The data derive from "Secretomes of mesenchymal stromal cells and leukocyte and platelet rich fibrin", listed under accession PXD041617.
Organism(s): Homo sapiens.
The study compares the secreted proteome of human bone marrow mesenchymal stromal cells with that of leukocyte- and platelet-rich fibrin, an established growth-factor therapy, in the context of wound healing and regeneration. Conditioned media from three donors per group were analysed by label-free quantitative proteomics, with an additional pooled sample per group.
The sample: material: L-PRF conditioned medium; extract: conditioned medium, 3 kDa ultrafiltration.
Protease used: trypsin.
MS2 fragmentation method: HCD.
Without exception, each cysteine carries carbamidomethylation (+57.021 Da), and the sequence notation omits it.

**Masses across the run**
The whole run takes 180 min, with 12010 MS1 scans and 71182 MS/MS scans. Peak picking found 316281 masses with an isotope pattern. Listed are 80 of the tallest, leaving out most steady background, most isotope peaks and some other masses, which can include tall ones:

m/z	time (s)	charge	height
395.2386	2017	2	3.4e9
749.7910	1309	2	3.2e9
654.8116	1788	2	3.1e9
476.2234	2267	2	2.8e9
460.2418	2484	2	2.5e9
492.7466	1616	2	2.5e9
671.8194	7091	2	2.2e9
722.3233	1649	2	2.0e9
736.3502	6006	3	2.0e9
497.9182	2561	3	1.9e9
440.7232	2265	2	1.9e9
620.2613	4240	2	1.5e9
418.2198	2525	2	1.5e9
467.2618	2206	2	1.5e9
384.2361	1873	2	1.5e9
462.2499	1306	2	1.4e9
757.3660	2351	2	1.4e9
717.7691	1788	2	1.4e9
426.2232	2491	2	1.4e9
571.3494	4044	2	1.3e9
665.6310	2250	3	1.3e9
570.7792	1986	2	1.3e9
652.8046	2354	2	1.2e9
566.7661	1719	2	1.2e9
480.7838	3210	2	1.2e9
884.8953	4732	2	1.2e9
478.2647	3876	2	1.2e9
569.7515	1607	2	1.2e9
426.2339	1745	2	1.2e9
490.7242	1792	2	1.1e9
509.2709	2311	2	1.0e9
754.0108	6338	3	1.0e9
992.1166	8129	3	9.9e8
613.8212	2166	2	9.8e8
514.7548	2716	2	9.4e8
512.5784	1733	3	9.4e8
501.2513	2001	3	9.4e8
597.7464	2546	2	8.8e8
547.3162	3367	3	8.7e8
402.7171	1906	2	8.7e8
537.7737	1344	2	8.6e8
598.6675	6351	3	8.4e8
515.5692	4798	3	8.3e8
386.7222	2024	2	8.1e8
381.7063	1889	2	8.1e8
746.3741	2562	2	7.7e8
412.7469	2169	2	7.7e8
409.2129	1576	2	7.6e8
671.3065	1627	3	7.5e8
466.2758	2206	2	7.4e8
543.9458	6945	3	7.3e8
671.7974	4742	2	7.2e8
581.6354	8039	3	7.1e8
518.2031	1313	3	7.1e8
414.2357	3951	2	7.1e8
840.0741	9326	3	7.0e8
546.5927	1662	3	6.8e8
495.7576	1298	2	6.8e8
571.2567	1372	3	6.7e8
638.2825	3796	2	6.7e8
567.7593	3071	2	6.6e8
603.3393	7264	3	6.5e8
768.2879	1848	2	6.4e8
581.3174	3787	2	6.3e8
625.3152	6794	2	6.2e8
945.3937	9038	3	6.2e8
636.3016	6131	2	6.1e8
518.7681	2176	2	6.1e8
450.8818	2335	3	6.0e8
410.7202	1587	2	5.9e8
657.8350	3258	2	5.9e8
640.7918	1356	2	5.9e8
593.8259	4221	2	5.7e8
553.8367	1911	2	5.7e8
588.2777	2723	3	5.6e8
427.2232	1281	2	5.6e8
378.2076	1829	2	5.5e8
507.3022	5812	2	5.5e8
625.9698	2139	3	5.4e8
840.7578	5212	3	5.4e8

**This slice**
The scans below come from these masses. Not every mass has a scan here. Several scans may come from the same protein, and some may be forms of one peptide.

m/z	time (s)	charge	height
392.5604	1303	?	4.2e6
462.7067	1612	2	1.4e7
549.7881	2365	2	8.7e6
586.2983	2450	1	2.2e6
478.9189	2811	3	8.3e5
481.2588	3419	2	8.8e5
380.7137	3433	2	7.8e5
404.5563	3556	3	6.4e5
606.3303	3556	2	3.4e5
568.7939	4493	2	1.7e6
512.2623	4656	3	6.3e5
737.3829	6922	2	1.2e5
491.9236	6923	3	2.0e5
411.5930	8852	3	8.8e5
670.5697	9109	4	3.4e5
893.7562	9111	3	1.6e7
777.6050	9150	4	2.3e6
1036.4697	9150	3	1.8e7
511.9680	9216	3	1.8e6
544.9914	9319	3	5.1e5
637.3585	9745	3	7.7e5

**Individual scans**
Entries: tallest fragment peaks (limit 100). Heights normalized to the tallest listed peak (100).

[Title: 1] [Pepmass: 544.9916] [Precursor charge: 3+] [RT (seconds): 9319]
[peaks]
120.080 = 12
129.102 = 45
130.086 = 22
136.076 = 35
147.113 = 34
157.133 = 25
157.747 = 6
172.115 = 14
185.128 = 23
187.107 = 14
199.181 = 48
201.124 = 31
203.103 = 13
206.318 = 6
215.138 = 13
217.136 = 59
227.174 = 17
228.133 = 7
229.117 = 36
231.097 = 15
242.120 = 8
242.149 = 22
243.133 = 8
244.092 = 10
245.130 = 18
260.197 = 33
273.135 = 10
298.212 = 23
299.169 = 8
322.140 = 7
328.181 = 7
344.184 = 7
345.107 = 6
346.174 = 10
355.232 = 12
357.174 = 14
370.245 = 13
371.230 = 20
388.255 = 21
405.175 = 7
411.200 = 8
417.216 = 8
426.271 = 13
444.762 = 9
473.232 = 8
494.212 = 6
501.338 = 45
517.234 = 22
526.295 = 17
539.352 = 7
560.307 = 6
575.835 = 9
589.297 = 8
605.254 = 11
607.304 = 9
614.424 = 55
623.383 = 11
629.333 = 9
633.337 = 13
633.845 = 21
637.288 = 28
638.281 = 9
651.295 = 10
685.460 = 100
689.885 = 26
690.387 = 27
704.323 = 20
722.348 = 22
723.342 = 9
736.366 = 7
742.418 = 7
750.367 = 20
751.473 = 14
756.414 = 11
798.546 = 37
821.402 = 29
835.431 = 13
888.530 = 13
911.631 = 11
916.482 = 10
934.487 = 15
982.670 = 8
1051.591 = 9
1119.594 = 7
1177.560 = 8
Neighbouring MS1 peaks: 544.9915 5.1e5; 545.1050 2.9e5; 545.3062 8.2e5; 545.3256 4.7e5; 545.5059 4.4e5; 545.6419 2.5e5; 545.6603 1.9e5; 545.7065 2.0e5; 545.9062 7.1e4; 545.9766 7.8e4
Candidate peptides:
#1 VEATSYALLALLQLK: 99%
Fragment ions: y1 (147.11); y2 (260.20); y3 (388.26); y4 (501.34); y5 (614.42); y6 (685.46); y7 (798.55); y8 (911.63); y9 (982.67); b2 (229.12); b6 (651.30); b8 (835.43); y1-H2O (129.10); y1-NH3 (130.09); y3-H2O (370.25); y3-NH3 (371.23); b7-H2O (704.32); a2 (201.12); int. ALL (298.21); int. SYA (322.14); int. LLQ (355.23); int. ALLQ (426.27); imm(Y) (136.08)

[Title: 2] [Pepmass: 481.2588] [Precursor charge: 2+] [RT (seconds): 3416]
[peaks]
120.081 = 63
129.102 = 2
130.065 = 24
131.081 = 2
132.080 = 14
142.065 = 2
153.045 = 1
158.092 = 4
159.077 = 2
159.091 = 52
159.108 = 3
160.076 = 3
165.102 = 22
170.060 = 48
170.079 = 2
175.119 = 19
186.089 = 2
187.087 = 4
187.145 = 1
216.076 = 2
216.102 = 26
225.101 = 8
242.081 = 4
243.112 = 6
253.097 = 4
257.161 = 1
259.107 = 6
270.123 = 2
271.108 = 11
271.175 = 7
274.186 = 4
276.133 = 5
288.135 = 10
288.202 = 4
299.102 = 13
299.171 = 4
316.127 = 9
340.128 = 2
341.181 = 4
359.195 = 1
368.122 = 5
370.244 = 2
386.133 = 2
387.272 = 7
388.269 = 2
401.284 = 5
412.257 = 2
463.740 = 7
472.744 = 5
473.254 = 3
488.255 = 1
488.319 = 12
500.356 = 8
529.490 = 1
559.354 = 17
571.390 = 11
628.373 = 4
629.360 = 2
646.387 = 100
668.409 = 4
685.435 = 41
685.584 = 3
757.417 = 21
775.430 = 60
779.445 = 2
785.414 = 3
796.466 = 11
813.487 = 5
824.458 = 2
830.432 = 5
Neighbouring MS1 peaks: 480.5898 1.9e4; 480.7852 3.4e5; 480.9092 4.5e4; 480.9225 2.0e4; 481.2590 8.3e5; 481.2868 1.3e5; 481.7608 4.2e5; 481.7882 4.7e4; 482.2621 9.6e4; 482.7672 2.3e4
Candidate peptides:
#1 WESASLLR: 99%
Fragment ions: y1 (175.12); y2 (288.20); y3 (401.28); y4 (488.32); y5 (559.35); y6 (646.39); y7 (775.43); b2 (316.13); y1-NH3 (158.09); y2-NH3 (271.18); y6-H2O (628.37); y6-NH3 (629.36); y7-H2O (757.42); a2 (288.14); parent-NH3++ (472.74); int. SA-CO (131.08); int. SA (159.08); int. SASL (359.20); imm(W) (159.09)

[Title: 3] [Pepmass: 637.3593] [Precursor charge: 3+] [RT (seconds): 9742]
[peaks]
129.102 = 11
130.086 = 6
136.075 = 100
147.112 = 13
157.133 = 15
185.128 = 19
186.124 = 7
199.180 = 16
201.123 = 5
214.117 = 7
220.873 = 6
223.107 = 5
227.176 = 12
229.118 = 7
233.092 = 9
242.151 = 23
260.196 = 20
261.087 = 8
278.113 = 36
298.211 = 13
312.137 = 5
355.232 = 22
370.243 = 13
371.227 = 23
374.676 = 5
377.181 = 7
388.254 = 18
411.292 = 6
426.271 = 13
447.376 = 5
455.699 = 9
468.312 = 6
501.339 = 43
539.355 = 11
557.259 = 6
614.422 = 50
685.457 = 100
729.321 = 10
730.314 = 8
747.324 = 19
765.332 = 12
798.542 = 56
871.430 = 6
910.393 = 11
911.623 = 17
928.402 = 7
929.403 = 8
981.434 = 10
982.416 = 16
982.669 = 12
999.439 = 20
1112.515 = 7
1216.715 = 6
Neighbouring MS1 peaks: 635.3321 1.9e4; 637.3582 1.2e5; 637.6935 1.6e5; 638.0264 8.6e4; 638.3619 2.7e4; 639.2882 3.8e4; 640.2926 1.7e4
Relative to scan 1, this peptide measures about 277.10 Da heavier. The peaks in common include scan 1's y2, y3, y4, y5, y6, y7, y8 and y9. Shifted by that mass: that scan's b6 to 928.40 (b8 here), b8 to 1112.52 (b10 here).
Candidate peptides:
#1 YNVEATSYALLALLQLK: 99%
Fragment ions: y1 (147.11); y2 (260.20); y3 (388.25); y4 (501.34); y5 (614.42); y6 (685.46); y7 (798.54); y8 (911.62); y9 (982.67); b2 (278.11); b3 (377.18); b7 (765.33); b8 (928.40); b9 (999.44); b10 (1112.52); y1-H2O (129.10); y1-NH3 (130.09); y3-H2O (370.24); y3-NH3 (371.23); b2-NH3 (261.09); b7-H2O (747.32); b8-H2O (910.39); b9-H2O (981.43); b9-NH3 (982.42); int. AL-CO (157.13); int. AL (185.13); int. NV-CO (186.12); int. LL-CO (199.18); int. VE-CO (201.12); int. NV (214.12); int. LL (227.18); int. VE (229.12); int. LQ (242.15); int. ALL (298.21); int. LLQ (355.23); int. ALLQ (426.27); imm(Y) (136.08); b8 isotope (929.40)

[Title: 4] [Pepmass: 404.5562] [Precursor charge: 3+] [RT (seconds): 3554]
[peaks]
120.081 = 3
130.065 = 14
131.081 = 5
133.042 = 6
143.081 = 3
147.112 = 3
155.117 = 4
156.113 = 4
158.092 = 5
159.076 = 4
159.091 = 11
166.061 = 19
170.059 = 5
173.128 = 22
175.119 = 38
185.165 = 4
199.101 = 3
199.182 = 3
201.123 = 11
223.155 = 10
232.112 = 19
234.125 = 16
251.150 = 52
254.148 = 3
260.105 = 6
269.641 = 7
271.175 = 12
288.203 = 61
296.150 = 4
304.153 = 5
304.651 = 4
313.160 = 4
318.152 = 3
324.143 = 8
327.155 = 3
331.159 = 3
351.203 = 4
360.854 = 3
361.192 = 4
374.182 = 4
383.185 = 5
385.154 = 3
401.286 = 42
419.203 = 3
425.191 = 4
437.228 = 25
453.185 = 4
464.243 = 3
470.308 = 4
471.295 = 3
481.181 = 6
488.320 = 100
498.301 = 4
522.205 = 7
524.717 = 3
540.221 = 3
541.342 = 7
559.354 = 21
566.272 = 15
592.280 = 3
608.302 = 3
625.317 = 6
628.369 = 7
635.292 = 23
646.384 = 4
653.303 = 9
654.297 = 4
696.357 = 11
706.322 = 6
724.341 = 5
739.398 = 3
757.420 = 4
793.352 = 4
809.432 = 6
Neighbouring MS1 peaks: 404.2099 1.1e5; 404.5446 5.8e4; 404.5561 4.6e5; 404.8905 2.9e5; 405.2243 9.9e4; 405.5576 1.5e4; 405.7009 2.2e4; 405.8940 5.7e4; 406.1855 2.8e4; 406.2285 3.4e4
Compared with scan 2, this peptide measures about 250.14 Da heavier. Shared peaks include that scan's y1, y2, y3, y4, y5 and y6. Moved by the same mass: that scan's b2 to 566.27 (b4 here).
Candidate peptides:
#1 IHWESASLLR: 99%
Fragment ions: y1 (175.12); y2 (288.20); y3 (401.29); y4 (488.32); y5 (559.35); y6 (646.38); b2 (251.15); b3 (437.23); b4 (566.27); b5 (653.30); b5++ (327.16); b6 (724.34); y1-NH3 (158.09); y2-NH3 (271.18); y4-H2O (470.31); y4-NH3 (471.30); y5-H2O (541.34); y7-H2O (757.42); b5-H2O (635.29); b5-H2O++ (318.15); b6-H2O (706.32); a2 (223.16); int. SA-CO (131.08); int. SA (159.08); int. SL-CO (173.13); int. SL (201.12); int. HW-CO (296.15); int. HW (324.14); int. HWE (453.19); int. HWES (540.22); imm(W) (159.09)

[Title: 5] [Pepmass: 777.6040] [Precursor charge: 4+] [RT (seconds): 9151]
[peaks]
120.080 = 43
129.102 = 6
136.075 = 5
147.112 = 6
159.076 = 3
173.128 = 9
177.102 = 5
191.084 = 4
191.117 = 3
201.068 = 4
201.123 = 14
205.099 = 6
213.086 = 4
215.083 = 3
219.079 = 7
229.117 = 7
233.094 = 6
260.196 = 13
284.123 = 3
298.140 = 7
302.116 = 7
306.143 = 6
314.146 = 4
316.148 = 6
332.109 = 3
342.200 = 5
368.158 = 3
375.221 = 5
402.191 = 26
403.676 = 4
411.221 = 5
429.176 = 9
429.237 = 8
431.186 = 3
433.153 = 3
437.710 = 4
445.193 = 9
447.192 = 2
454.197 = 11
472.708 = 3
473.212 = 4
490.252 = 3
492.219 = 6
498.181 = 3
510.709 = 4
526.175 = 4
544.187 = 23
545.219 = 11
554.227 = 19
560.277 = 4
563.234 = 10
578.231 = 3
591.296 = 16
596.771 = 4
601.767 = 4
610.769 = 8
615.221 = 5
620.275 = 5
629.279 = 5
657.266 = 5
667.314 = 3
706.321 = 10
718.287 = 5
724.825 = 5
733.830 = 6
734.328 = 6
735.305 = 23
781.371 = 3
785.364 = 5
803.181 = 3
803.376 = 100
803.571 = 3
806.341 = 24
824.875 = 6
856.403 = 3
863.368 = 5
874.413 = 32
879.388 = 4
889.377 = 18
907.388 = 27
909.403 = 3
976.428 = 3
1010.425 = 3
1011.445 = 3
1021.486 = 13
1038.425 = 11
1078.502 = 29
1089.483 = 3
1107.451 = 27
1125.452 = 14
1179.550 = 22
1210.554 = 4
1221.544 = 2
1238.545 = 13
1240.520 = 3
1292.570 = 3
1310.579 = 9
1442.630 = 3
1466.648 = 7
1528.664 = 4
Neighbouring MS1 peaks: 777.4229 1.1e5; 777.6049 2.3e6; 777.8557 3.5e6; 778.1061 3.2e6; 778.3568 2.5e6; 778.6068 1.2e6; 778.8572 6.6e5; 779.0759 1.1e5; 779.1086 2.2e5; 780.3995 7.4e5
Candidate peptides:
#1 YRGDQDATMSILDISMMTGFAPDTDDLK: 99%
Fragment ions: y1 (147.11); y2 (260.20); y3 (375.22); y4 (490.25); y5 (591.30); y6 (706.32); y7 (803.38); y7++ (402.19); y8 (874.41); y8++ (437.71); y9 (1021.49); y10 (1078.50); y11 (1179.55); y12 (1310.58); y14 (1528.66); b4 (492.22); b5 (620.28); b6 (735.31); b6++ (368.16); b7 (806.34); b7++ (403.68); b8 (907.39); b8++ (454.20); b9 (1038.43); b10 (1125.45); b10++ (563.23); b11 (1238.55); b13 (1466.65); b13++ (733.83); y1-H2O (129.10); y7-H2O (785.36); y8-H2O (856.40); y12-H2O (1292.57); b8-H2O (889.38); b8-H2O++ (445.19); b9-H2O++ (510.71); b10-H2O (1107.45); b10-H2O++ (554.23); b11-H2O++ (610.77); b12-H2O++ (667.31); b13-H2O++ (724.83); b14-H2O++ (781.37); a8 (879.39); a11 (1210.55); int. TG (159.08); int. SI-CO (173.13); int. MS-CO (191.08); int. MS-H2O (201.07); int. SI (201.12); int. TM-CO (205.10); int. PD (213.09); int. TM-H2O (215.08); int. MS (219.08); int. LD (229.12); int. TM (233.09); int. APD (284.12); int. DIS-H2O (298.14); int. TGF (306.14); int. DIS (316.15); int. DTD (332.11); int. ILD (342.20); int. DISM (447.19); int. PDTDD (544.19); int. PDTDDL (657.27); imm(F) (120.08); imm(Y) (136.08); b13++ isotope (734.33)

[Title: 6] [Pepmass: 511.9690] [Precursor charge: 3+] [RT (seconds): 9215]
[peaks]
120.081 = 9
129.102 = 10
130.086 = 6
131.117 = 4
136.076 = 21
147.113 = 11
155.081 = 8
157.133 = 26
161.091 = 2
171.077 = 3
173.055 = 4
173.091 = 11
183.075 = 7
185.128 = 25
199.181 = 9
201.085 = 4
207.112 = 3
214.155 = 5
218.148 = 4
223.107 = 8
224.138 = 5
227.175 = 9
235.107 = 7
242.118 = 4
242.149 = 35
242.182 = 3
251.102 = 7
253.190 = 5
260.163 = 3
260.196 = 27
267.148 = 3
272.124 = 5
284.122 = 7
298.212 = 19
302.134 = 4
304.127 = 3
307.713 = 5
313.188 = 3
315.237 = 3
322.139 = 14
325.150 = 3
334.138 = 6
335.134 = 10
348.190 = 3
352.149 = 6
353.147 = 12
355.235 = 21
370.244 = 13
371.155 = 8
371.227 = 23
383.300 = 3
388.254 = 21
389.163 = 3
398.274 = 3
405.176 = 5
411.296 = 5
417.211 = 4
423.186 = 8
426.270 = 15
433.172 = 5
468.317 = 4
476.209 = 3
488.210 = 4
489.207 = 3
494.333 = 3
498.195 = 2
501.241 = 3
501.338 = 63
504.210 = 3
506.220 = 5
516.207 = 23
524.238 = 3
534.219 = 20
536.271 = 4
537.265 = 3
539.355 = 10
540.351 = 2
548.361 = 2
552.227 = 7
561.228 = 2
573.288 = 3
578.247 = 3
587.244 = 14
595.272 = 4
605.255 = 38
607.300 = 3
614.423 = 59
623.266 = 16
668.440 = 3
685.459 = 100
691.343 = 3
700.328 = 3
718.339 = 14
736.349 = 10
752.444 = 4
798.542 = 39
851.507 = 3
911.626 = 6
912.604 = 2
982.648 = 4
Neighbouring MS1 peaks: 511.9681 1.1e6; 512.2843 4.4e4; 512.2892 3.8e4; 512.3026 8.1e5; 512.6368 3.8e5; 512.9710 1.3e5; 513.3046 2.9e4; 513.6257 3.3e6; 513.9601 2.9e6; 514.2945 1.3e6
Relative to scan 1, the neutral mass is about 99.07 Da lighter. Recurring here: scan 1's y1, y2, y3, y4, y5, y6, y7 and y8. Moved by the same mass: scan 1's b6 to 552.23 (b5 here), b8 to 736.35 (b7 here).
Candidate peptides:
#1 EATSYALLALLQLK: 99%
Fragment ions: y1 (147.11); y2 (260.20); y3 (388.25); y4 (501.34); y5 (614.42); y5++ (307.71); y6 (685.46); y7 (798.54); y8 (911.63); b2 (201.09); b3 (302.13); b4 (389.16); b5 (552.23); b6 (623.27); b7 (736.35); y1-H2O (129.10); y1-NH3 (130.09); y3-H2O (370.24); y3-NH3 (371.23); b2-H2O (183.08); b3-H2O (284.12); b4-H2O (371.16); b5-H2O (534.22); b6-H2O (605.26); b7-H2O (718.34); a2 (173.09); a6 (595.27); int. AL-CO (157.13); int. AL (185.13); int. LL-CO (199.18); int. YA-CO (207.11); int. LQ-CO (214.16); int. SY-CO (223.11); int. LL (227.18); int. YA (235.11); int. LQ (242.15); int. SY (251.10); int. ALL (298.21); int. SYA-H2O (304.13); int. SYA (322.14); int. TSY-H2O (334.14); int. YAL (348.19); int. TSY (352.15); int. LLQ (355.24); int. LLAL (411.30); int. ATSY (423.19); int. ALLQ (426.27); int. LLQL (468.32); imm(Y) (136.08)

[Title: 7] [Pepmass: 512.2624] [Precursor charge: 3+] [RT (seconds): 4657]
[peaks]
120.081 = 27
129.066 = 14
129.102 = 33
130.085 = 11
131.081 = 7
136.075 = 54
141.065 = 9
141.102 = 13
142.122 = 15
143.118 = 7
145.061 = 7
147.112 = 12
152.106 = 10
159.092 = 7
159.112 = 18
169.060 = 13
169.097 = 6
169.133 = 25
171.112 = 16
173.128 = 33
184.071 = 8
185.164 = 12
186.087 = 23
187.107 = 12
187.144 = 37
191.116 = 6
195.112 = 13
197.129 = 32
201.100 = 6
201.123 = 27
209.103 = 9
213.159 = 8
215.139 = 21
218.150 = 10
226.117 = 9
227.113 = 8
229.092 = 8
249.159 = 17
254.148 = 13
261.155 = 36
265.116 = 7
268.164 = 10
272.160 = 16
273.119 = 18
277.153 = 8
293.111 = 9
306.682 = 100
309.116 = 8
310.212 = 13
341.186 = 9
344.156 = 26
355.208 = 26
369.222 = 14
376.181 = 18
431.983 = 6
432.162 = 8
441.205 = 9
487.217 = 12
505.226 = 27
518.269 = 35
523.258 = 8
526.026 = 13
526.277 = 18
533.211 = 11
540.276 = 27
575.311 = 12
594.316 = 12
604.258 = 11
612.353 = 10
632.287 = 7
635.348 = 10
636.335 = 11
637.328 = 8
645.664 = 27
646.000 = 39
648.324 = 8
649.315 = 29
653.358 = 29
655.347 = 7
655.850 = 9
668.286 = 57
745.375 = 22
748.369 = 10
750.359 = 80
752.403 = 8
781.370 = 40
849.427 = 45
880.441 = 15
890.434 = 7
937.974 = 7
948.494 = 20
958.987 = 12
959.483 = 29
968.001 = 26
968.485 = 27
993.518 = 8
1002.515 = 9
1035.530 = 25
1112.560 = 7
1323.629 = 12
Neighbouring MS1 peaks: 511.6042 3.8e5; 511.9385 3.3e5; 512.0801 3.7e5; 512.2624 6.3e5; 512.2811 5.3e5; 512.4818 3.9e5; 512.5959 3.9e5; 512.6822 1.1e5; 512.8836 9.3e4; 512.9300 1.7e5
Candidate peptides: unknown

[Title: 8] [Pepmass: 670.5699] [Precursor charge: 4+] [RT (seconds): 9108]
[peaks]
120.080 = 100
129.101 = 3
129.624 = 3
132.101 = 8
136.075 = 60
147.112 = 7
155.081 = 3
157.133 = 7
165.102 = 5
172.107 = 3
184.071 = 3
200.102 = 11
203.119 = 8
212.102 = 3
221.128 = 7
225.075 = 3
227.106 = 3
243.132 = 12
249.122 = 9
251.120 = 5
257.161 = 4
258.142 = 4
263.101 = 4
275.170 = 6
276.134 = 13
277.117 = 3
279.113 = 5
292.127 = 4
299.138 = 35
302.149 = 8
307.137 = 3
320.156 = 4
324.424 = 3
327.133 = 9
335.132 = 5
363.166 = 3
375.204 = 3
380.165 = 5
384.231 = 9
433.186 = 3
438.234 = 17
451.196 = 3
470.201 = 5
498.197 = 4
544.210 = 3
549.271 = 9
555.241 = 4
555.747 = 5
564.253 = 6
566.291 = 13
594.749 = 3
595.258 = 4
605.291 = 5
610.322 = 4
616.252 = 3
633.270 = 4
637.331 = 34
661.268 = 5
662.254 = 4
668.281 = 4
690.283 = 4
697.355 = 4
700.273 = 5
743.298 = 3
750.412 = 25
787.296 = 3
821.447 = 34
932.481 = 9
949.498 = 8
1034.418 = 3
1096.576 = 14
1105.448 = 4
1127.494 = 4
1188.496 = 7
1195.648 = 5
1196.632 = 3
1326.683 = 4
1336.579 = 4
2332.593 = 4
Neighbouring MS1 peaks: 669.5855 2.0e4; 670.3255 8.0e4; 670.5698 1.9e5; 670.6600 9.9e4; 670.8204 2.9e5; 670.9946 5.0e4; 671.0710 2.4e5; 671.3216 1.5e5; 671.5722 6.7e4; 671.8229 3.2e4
Candidate peptides:
#1 YYGGGYGSTQATFMVFQALAQYQK: 99%
Fragment ions: y1 (147.11); y2 (275.17); y3 (438.23); y4 (566.29); y5 (637.33); y6 (750.41); y7 (821.45); y8 (949.50); y9 (1096.58); y10 (1195.65); y11 (1326.68); b2 (327.13); b5 (498.20); b6 (661.27); b10 (1034.42); b11 (1105.45); y1-H2O (129.10); y2-H2O (257.16); y2-NH3 (258.14); y4-NH3 (549.27); y8-NH3 (932.48); b7-H2O (700.27); b8-H2O (787.30); b12-H2O (1188.50); a2 (299.14); a5 (470.20); int. QA-CO (172.11); int. QA (200.10); int. TF-CO (221.13); int. TF (249.12); int. FM-CO (251.12); int. FQ (276.13); int. FM (279.11); int. QY (292.13); int. YGGG (335.13); int. AQY (363.17); int. VFQ (375.20); int. TFM (380.17); imm(F) (120.08); imm(Y) (136.08)

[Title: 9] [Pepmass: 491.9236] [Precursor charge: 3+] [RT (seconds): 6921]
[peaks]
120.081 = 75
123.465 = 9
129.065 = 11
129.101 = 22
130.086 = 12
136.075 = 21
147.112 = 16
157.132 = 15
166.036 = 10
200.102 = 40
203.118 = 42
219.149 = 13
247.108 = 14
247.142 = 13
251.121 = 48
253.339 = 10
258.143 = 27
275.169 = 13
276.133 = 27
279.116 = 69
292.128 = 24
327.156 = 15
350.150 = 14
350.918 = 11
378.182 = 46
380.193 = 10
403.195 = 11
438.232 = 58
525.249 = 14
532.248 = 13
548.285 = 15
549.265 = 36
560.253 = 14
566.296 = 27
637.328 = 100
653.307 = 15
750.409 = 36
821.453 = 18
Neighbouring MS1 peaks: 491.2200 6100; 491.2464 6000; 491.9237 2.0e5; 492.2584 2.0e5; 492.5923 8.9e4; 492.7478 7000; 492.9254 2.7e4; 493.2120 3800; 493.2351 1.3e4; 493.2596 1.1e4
Relative to scan 8, the neutral mass is about 1205.50 Da lighter. The peaks in common include that scan's y1, y2, y3, y4, y5, y6 and y7.
Candidate peptides:
#1 FMVFQALAQYQK: 99%
Fragment ions: y1 (147.11); y2 (275.17); y3 (438.23); y4 (566.30); y5 (637.33); y6 (750.41); y7 (821.45); b2 (279.12); b3 (378.18); b4 (525.25); b5 (653.31); y1-H2O (129.10); y1-NH3 (130.09); y2-NH3 (258.14); y4-NH3 (549.27); a2 (251.12); int. QA (200.10); int. VF-CO (219.15); int. VF (247.14); int. FQ (276.13); int. QY (292.13); imm(F) (120.08); imm(Y) (136.08)

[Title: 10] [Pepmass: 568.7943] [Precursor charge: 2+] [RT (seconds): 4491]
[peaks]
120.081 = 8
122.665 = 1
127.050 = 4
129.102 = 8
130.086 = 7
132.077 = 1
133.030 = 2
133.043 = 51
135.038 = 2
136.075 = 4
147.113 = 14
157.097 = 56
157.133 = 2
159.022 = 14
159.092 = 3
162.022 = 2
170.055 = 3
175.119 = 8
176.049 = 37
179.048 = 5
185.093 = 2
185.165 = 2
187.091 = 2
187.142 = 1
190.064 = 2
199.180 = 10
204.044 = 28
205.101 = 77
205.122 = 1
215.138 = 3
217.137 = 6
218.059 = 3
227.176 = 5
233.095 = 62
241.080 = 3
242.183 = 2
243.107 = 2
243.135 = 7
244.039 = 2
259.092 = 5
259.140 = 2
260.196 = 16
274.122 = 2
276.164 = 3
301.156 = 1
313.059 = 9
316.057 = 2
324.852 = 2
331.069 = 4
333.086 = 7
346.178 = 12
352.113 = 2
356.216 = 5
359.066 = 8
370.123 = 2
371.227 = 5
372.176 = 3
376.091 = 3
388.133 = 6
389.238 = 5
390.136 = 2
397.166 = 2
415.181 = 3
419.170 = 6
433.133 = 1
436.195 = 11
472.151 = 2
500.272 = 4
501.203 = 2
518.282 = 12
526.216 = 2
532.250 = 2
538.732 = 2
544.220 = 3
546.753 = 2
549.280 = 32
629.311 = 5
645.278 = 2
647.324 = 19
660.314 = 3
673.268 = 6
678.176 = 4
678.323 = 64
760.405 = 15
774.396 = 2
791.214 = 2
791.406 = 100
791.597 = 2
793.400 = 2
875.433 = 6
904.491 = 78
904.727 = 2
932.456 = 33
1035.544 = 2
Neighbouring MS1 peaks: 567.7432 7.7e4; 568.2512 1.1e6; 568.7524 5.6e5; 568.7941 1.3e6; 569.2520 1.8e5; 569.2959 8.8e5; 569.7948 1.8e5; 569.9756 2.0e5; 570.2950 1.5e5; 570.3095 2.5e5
Candidate peptides:
#1 TMILEICTR: 99%
Fragment ions: y1 (175.12); y2 (276.16); y3 (436.20); y4 (549.28); y5 (678.32); y6 (791.41); y7 (904.49); b2 (233.10); b3 (346.18); y2-NH3 (259.14); y3-NH3 (419.17); y4-NH3 (532.25); y5-H2O (660.31); a2 (205.10); int. IL-CO (199.18); int. LE-CO (215.14); int. IL (227.18); int. LE (243.14); int. IC (274.12); int. ILE (356.22); imm(C(cam)) (133.04)

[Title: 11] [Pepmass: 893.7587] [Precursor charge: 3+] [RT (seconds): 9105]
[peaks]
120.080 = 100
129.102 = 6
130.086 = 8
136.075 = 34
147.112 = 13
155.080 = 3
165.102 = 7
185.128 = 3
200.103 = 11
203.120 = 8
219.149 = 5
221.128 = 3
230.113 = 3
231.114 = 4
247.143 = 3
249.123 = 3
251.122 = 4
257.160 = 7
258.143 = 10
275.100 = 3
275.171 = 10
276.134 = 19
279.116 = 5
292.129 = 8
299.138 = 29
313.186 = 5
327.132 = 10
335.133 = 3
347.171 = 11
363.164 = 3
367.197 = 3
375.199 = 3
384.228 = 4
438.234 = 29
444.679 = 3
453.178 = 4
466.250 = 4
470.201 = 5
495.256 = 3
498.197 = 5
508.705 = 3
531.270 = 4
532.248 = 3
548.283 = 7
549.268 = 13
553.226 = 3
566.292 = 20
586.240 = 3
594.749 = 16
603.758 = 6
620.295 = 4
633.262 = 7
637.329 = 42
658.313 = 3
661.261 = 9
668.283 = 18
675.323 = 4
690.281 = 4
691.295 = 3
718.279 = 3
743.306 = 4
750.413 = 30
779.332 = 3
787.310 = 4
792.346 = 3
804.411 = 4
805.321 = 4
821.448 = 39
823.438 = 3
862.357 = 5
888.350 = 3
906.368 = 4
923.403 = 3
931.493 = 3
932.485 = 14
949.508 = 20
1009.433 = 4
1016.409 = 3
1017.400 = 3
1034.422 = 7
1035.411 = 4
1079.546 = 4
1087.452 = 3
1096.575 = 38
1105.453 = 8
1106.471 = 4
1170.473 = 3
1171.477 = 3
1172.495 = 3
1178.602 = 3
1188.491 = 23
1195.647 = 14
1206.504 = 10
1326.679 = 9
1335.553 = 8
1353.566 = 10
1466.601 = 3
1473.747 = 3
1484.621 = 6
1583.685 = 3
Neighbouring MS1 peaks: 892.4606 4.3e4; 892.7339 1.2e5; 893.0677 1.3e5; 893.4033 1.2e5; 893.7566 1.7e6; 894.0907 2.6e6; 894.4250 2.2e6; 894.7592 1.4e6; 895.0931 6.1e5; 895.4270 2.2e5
The same neutral mass as scan 8, at another charge and at about the same time. The peaks in common include scan 8's y4, y5, y6, y7, y8, y9, y10 and y11.
Candidate peptides:
#1 YYGGGYGSTQATFMVFQALAQYQK: 99%
Fragment ions: y1 (147.11); y2 (275.17); y3 (438.23); y4 (566.29); y5 (637.33); y6 (750.41); y7 (821.45); y8 (949.51); y9 (1096.58); y10 (1195.65); y11 (1326.68); y12 (1473.75); b2 (327.13); b5 (498.20); b6 (661.26); b7 (718.28); b8 (805.32); b9 (906.37); b10 (1034.42); b11 (1105.45); b12 (1206.50); b13 (1353.57); b14 (1484.62); b15 (1583.69); y1-H2O (129.10); y1-NH3 (130.09); y2-H2O (257.16); y2-NH3 (258.14); y4-H2O (548.28); y4-NH3 (549.27); y5-NH3 (620.30); y6-NH3++ (367.20); y8-NH3 (932.49); y9-NH3 (1079.55); y10-NH3 (1178.60); b8-H2O (787.31); b9-H2O (888.35); b10-H2O (1016.41); b10-NH3 (1017.40); b11-H2O (1087.45); b12-H2O (1188.49); b13-H2O (1335.55); b14-H2O (1466.60); a2 (299.14); a5 (470.20); a6 (633.26); int. AL (185.13); int. QA (200.10); int. MV-CO (203.12); int. VF-CO (219.15); int. TF-CO (221.13); int. TQ (230.11); int. MV (231.11); int. VF (247.14); int. TF (249.12); int. FM-CO (251.12); int. FQ (276.13); int. FM (279.12); int. QY (292.13); int. QAL (313.19); int. YGGG (335.13); int. FQA (347.17); int. AQY (363.16); int. VFQ (375.20); imm(F) (120.08); imm(Y) (136.08)

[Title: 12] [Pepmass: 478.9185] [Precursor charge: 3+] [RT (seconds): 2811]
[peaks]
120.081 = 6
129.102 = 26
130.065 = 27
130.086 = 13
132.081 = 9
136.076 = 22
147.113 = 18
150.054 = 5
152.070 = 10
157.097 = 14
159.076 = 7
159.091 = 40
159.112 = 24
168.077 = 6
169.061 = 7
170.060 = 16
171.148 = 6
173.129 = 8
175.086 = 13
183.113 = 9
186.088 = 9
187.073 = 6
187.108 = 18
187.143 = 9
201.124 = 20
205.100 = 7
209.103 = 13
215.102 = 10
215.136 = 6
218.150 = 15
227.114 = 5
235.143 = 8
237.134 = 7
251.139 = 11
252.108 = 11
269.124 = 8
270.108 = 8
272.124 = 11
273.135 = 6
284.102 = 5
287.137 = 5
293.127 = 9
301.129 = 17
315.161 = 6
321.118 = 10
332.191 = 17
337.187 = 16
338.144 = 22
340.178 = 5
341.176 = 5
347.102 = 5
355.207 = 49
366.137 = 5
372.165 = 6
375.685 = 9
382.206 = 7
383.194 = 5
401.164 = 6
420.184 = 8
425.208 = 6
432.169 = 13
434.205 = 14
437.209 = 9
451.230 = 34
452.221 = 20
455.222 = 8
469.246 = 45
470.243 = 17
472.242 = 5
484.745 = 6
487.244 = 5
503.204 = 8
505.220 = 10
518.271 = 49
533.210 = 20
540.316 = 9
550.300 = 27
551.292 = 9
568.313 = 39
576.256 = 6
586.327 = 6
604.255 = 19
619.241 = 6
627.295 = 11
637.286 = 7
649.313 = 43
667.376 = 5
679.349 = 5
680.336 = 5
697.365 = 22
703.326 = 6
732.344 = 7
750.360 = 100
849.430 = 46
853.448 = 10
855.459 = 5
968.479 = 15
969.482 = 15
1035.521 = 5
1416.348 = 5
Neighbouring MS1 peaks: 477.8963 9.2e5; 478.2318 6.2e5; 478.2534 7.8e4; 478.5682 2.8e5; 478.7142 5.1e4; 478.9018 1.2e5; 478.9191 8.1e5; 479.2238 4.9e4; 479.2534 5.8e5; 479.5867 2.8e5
Candidate peptides:
#1 QGTLSVVTMYHAK: 99%
Fragment ions: y1 (147.11); y2 (218.15); y3 (355.21); y4 (518.27); y5 (649.31); y6 (750.36); y6++ (375.69); y7 (849.43); y9 (1035.52); b2 (186.09); b3 (287.14); b5 (487.24); b6 (586.33); y1-H2O (129.10); y1-NH3 (130.09); y2-NH3 (201.12); y6-H2O (732.34); b2-H2O (168.08); b2-NH3 (169.06); b3-H2O (269.12); b3-NH3 (270.11); b4-H2O (382.21); b4-NH3 (383.19); b5-H2O (469.25); b6-H2O (568.31); b7-H2O (667.38); int. YHA (372.17); int. MYH (432.17); int. MYHA (503.20); imm(Y) (136.08)

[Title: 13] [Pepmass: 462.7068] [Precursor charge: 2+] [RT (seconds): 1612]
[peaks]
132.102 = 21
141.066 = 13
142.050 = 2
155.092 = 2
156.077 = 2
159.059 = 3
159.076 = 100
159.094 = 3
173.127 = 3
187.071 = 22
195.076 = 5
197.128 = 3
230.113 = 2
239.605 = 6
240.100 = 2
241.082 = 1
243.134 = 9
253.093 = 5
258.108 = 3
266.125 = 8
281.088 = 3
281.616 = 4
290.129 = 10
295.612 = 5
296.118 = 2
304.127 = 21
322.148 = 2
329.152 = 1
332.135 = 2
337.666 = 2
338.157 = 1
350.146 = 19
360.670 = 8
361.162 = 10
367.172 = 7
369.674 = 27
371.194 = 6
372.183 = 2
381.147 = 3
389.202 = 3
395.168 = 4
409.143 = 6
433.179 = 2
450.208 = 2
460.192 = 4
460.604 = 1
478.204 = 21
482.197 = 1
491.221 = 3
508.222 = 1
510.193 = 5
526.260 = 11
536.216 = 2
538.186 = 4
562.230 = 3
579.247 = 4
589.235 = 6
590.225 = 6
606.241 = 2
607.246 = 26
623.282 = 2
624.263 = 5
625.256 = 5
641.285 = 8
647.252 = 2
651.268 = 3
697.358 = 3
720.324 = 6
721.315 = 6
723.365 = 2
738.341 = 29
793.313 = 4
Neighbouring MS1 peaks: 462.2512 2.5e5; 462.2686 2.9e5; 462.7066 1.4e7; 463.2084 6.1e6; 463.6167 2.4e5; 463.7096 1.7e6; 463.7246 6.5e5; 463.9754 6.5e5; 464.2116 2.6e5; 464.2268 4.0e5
Candidate peptides:
#1 DAPDHQEL: 98%
Fragment ions: y1 (132.10); y3 (389.20); y4 (526.26); y5 (641.29); y6 (738.34); y6++ (369.67); b2 (187.07); b7 (793.31); y2-H2O (243.13); y3-H2O (371.19); y5-H2O (623.28); y5-NH3 (624.26); y6-H2O (720.32); y6-NH3 (721.32); y6-H2O++ (360.67); y6-NH3++ (361.16); a2 (159.08); int. QE-CO (230.11); int. QE-H2O (240.10); int. DH (253.09); int. QE (258.11); int. HQ (266.13); int. PDH (350.15); int. HQE (395.17); int. PDHQ (478.20); int. DHQE (510.19); int. PDHQE (607.25)

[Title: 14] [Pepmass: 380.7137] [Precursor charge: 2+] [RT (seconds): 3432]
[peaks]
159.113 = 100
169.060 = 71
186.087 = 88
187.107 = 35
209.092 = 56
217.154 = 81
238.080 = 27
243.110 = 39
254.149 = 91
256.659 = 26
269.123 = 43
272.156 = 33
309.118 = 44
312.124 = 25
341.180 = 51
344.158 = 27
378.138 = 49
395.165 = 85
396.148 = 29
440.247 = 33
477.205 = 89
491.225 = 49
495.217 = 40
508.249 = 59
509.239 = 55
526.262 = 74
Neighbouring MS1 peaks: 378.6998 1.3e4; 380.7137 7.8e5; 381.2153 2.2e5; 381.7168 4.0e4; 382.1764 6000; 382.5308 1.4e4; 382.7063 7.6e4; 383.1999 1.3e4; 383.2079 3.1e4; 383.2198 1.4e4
Candidate peptides:
#1 GQGTLSVV: 95%
Fragment ions: y2 (217.15); b2 (186.09); b3 (243.11); b4 (344.16); b2-NH3 (169.06); b6-H2O (526.26)

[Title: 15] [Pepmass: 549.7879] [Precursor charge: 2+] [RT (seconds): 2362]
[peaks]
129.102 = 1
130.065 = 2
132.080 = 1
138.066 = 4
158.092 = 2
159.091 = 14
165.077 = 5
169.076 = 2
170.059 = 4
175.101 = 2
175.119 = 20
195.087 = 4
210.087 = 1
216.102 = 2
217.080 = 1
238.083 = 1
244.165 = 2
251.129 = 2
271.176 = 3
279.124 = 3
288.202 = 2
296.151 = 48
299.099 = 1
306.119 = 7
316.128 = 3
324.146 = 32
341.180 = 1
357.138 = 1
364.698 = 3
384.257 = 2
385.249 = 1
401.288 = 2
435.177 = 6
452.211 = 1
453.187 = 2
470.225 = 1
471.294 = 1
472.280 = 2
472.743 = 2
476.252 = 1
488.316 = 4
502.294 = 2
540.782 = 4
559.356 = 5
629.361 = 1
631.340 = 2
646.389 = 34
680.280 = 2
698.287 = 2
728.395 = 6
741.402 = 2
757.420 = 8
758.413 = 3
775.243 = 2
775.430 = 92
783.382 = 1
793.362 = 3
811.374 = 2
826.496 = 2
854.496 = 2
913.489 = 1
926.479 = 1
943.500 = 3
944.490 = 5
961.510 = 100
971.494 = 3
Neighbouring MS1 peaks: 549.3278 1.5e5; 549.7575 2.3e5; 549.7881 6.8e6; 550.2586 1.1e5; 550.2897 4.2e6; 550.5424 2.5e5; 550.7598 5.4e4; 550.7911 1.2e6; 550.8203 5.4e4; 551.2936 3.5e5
Relative to scan 4, the neutral mass is about 113.09 Da lighter. Shared peaks include that scan's y1, y2, y3, y4, y5 and y6. Moved by the same mass: that scan's b3 to 324.15 (b2 here), b4 to 453.19 (b3 here).
Candidate peptides:
#1 HWESASLLR: 99%
Fragment ions: y1 (175.12); y2 (288.20); y3 (401.29); y4 (488.32); y5 (559.36); y6 (646.39); y7 (775.43); y8 (961.51); b2 (324.15); b3 (453.19); b6 (698.29); b7 (811.37); y1-NH3 (158.09); y2-NH3 (271.18); y3-NH3 (384.26); y4-NH3 (471.29); y6-NH3 (629.36); y7-H2O (757.42); y7-NH3 (758.41); y8-H2O (943.50); y8-NH3 (944.49); y8-NH3++ (472.74); b3-H2O (435.18); b6-H2O (680.28); b7-H2O (793.36); a2 (296.15); a7 (783.38); parent-H2O++ (540.78); int. ES (217.08); int. WE (316.13); imm(W) (159.09)

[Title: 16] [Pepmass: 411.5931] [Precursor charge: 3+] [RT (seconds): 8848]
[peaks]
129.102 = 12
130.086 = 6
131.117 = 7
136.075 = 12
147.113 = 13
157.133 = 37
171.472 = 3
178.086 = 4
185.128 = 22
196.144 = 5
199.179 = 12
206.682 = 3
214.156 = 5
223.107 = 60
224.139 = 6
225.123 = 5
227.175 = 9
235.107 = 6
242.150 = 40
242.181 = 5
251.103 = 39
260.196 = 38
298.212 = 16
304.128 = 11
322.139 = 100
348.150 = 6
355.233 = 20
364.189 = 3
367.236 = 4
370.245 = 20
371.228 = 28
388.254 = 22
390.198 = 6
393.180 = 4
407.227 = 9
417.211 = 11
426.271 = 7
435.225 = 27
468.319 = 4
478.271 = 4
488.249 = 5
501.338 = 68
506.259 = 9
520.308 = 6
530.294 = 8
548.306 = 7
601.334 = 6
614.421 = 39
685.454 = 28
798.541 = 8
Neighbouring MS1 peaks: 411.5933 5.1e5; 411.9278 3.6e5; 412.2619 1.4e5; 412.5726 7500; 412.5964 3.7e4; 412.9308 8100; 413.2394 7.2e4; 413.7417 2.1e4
Against scan 6, this peptide measures about 301.13 Da lighter. Recurring here: scan 6's y1, y2, y3, y4, y5, y6 and y7. Moved by the same mass: scan 6's b5 to 251.10 (b2 here), b6 to 322.14 (b3 here), b7 to 435.23 (b4 here).
Candidate peptides:
#1 SYALLALLQLK: 99%
Fragment ions: y1 (147.11); y2 (260.20); y3 (388.25); y4 (501.34); y5 (614.42); y6 (685.45); y7 (798.54); b2 (251.10); b3 (322.14); b4 (435.23); b5 (548.31); y1-H2O (129.10); y1-NH3 (130.09); y3-H2O (370.25); y3-NH3 (371.23); b3-H2O (304.13); b4-H2O (417.21); b5-H2O (530.29); b6-H2O (601.33); a2 (223.11); a4 (407.23); a5 (520.31); int. AL-CO (157.13); int. AL (185.13); int. LL-CO (199.18); int. LQ-CO (214.16); int. LL (227.18); int. YA (235.11); int. LQ (242.15); int. ALL (298.21); int. LLQ (355.23); int. ALLQ (426.27); int. LLQL (468.32); imm(Y) (136.08)

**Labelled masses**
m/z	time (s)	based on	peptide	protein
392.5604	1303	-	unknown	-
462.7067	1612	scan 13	DAPDHQEL	C3
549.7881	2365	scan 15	HWESASLLR	C3
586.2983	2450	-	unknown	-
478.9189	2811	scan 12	QGTLSVVTMYHAK	C3
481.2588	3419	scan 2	WESASLLR	C3
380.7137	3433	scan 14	GQGTLSVV	C3
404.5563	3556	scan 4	IHWESASLLR	C3
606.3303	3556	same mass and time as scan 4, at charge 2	IHWESASLLR	C3
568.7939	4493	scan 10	TMILEICTR	C3
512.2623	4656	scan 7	unknown	-
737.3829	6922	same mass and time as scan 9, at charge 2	FMVFQALAQYQK	C3
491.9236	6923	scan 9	FMVFQALAQYQK	C3
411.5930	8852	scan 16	SYALLALLQLK	C3
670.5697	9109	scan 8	YYGGGYGSTQATFMVFQALAQYQK	C3
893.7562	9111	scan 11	YYGGGYGSTQATFMVFQALAQYQK	C3
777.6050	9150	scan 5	YRGDQDATMSILDISMMTGFAPDTDDLK	C3
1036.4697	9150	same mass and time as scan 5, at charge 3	YRGDQDATMSILDISMMTGFAPDTDDLK	C3
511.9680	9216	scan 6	EATSYALLALLQLK	C3
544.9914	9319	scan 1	VEATSYALLALLQLK	C3
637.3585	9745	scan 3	YNVEATSYALLALLQLK	C3

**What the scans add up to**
- Scans 1, 2, 3, 4, 5, 6, 8, 9, 10, 11, 12, 13, 14, 15 and 16: 14 peptides of Complement C3 (C3, P01024). These scans cover residues 1228-1244, 1261-1292, 1311-1320, 1338-1351 and 1383-1419 of its 1663 residues.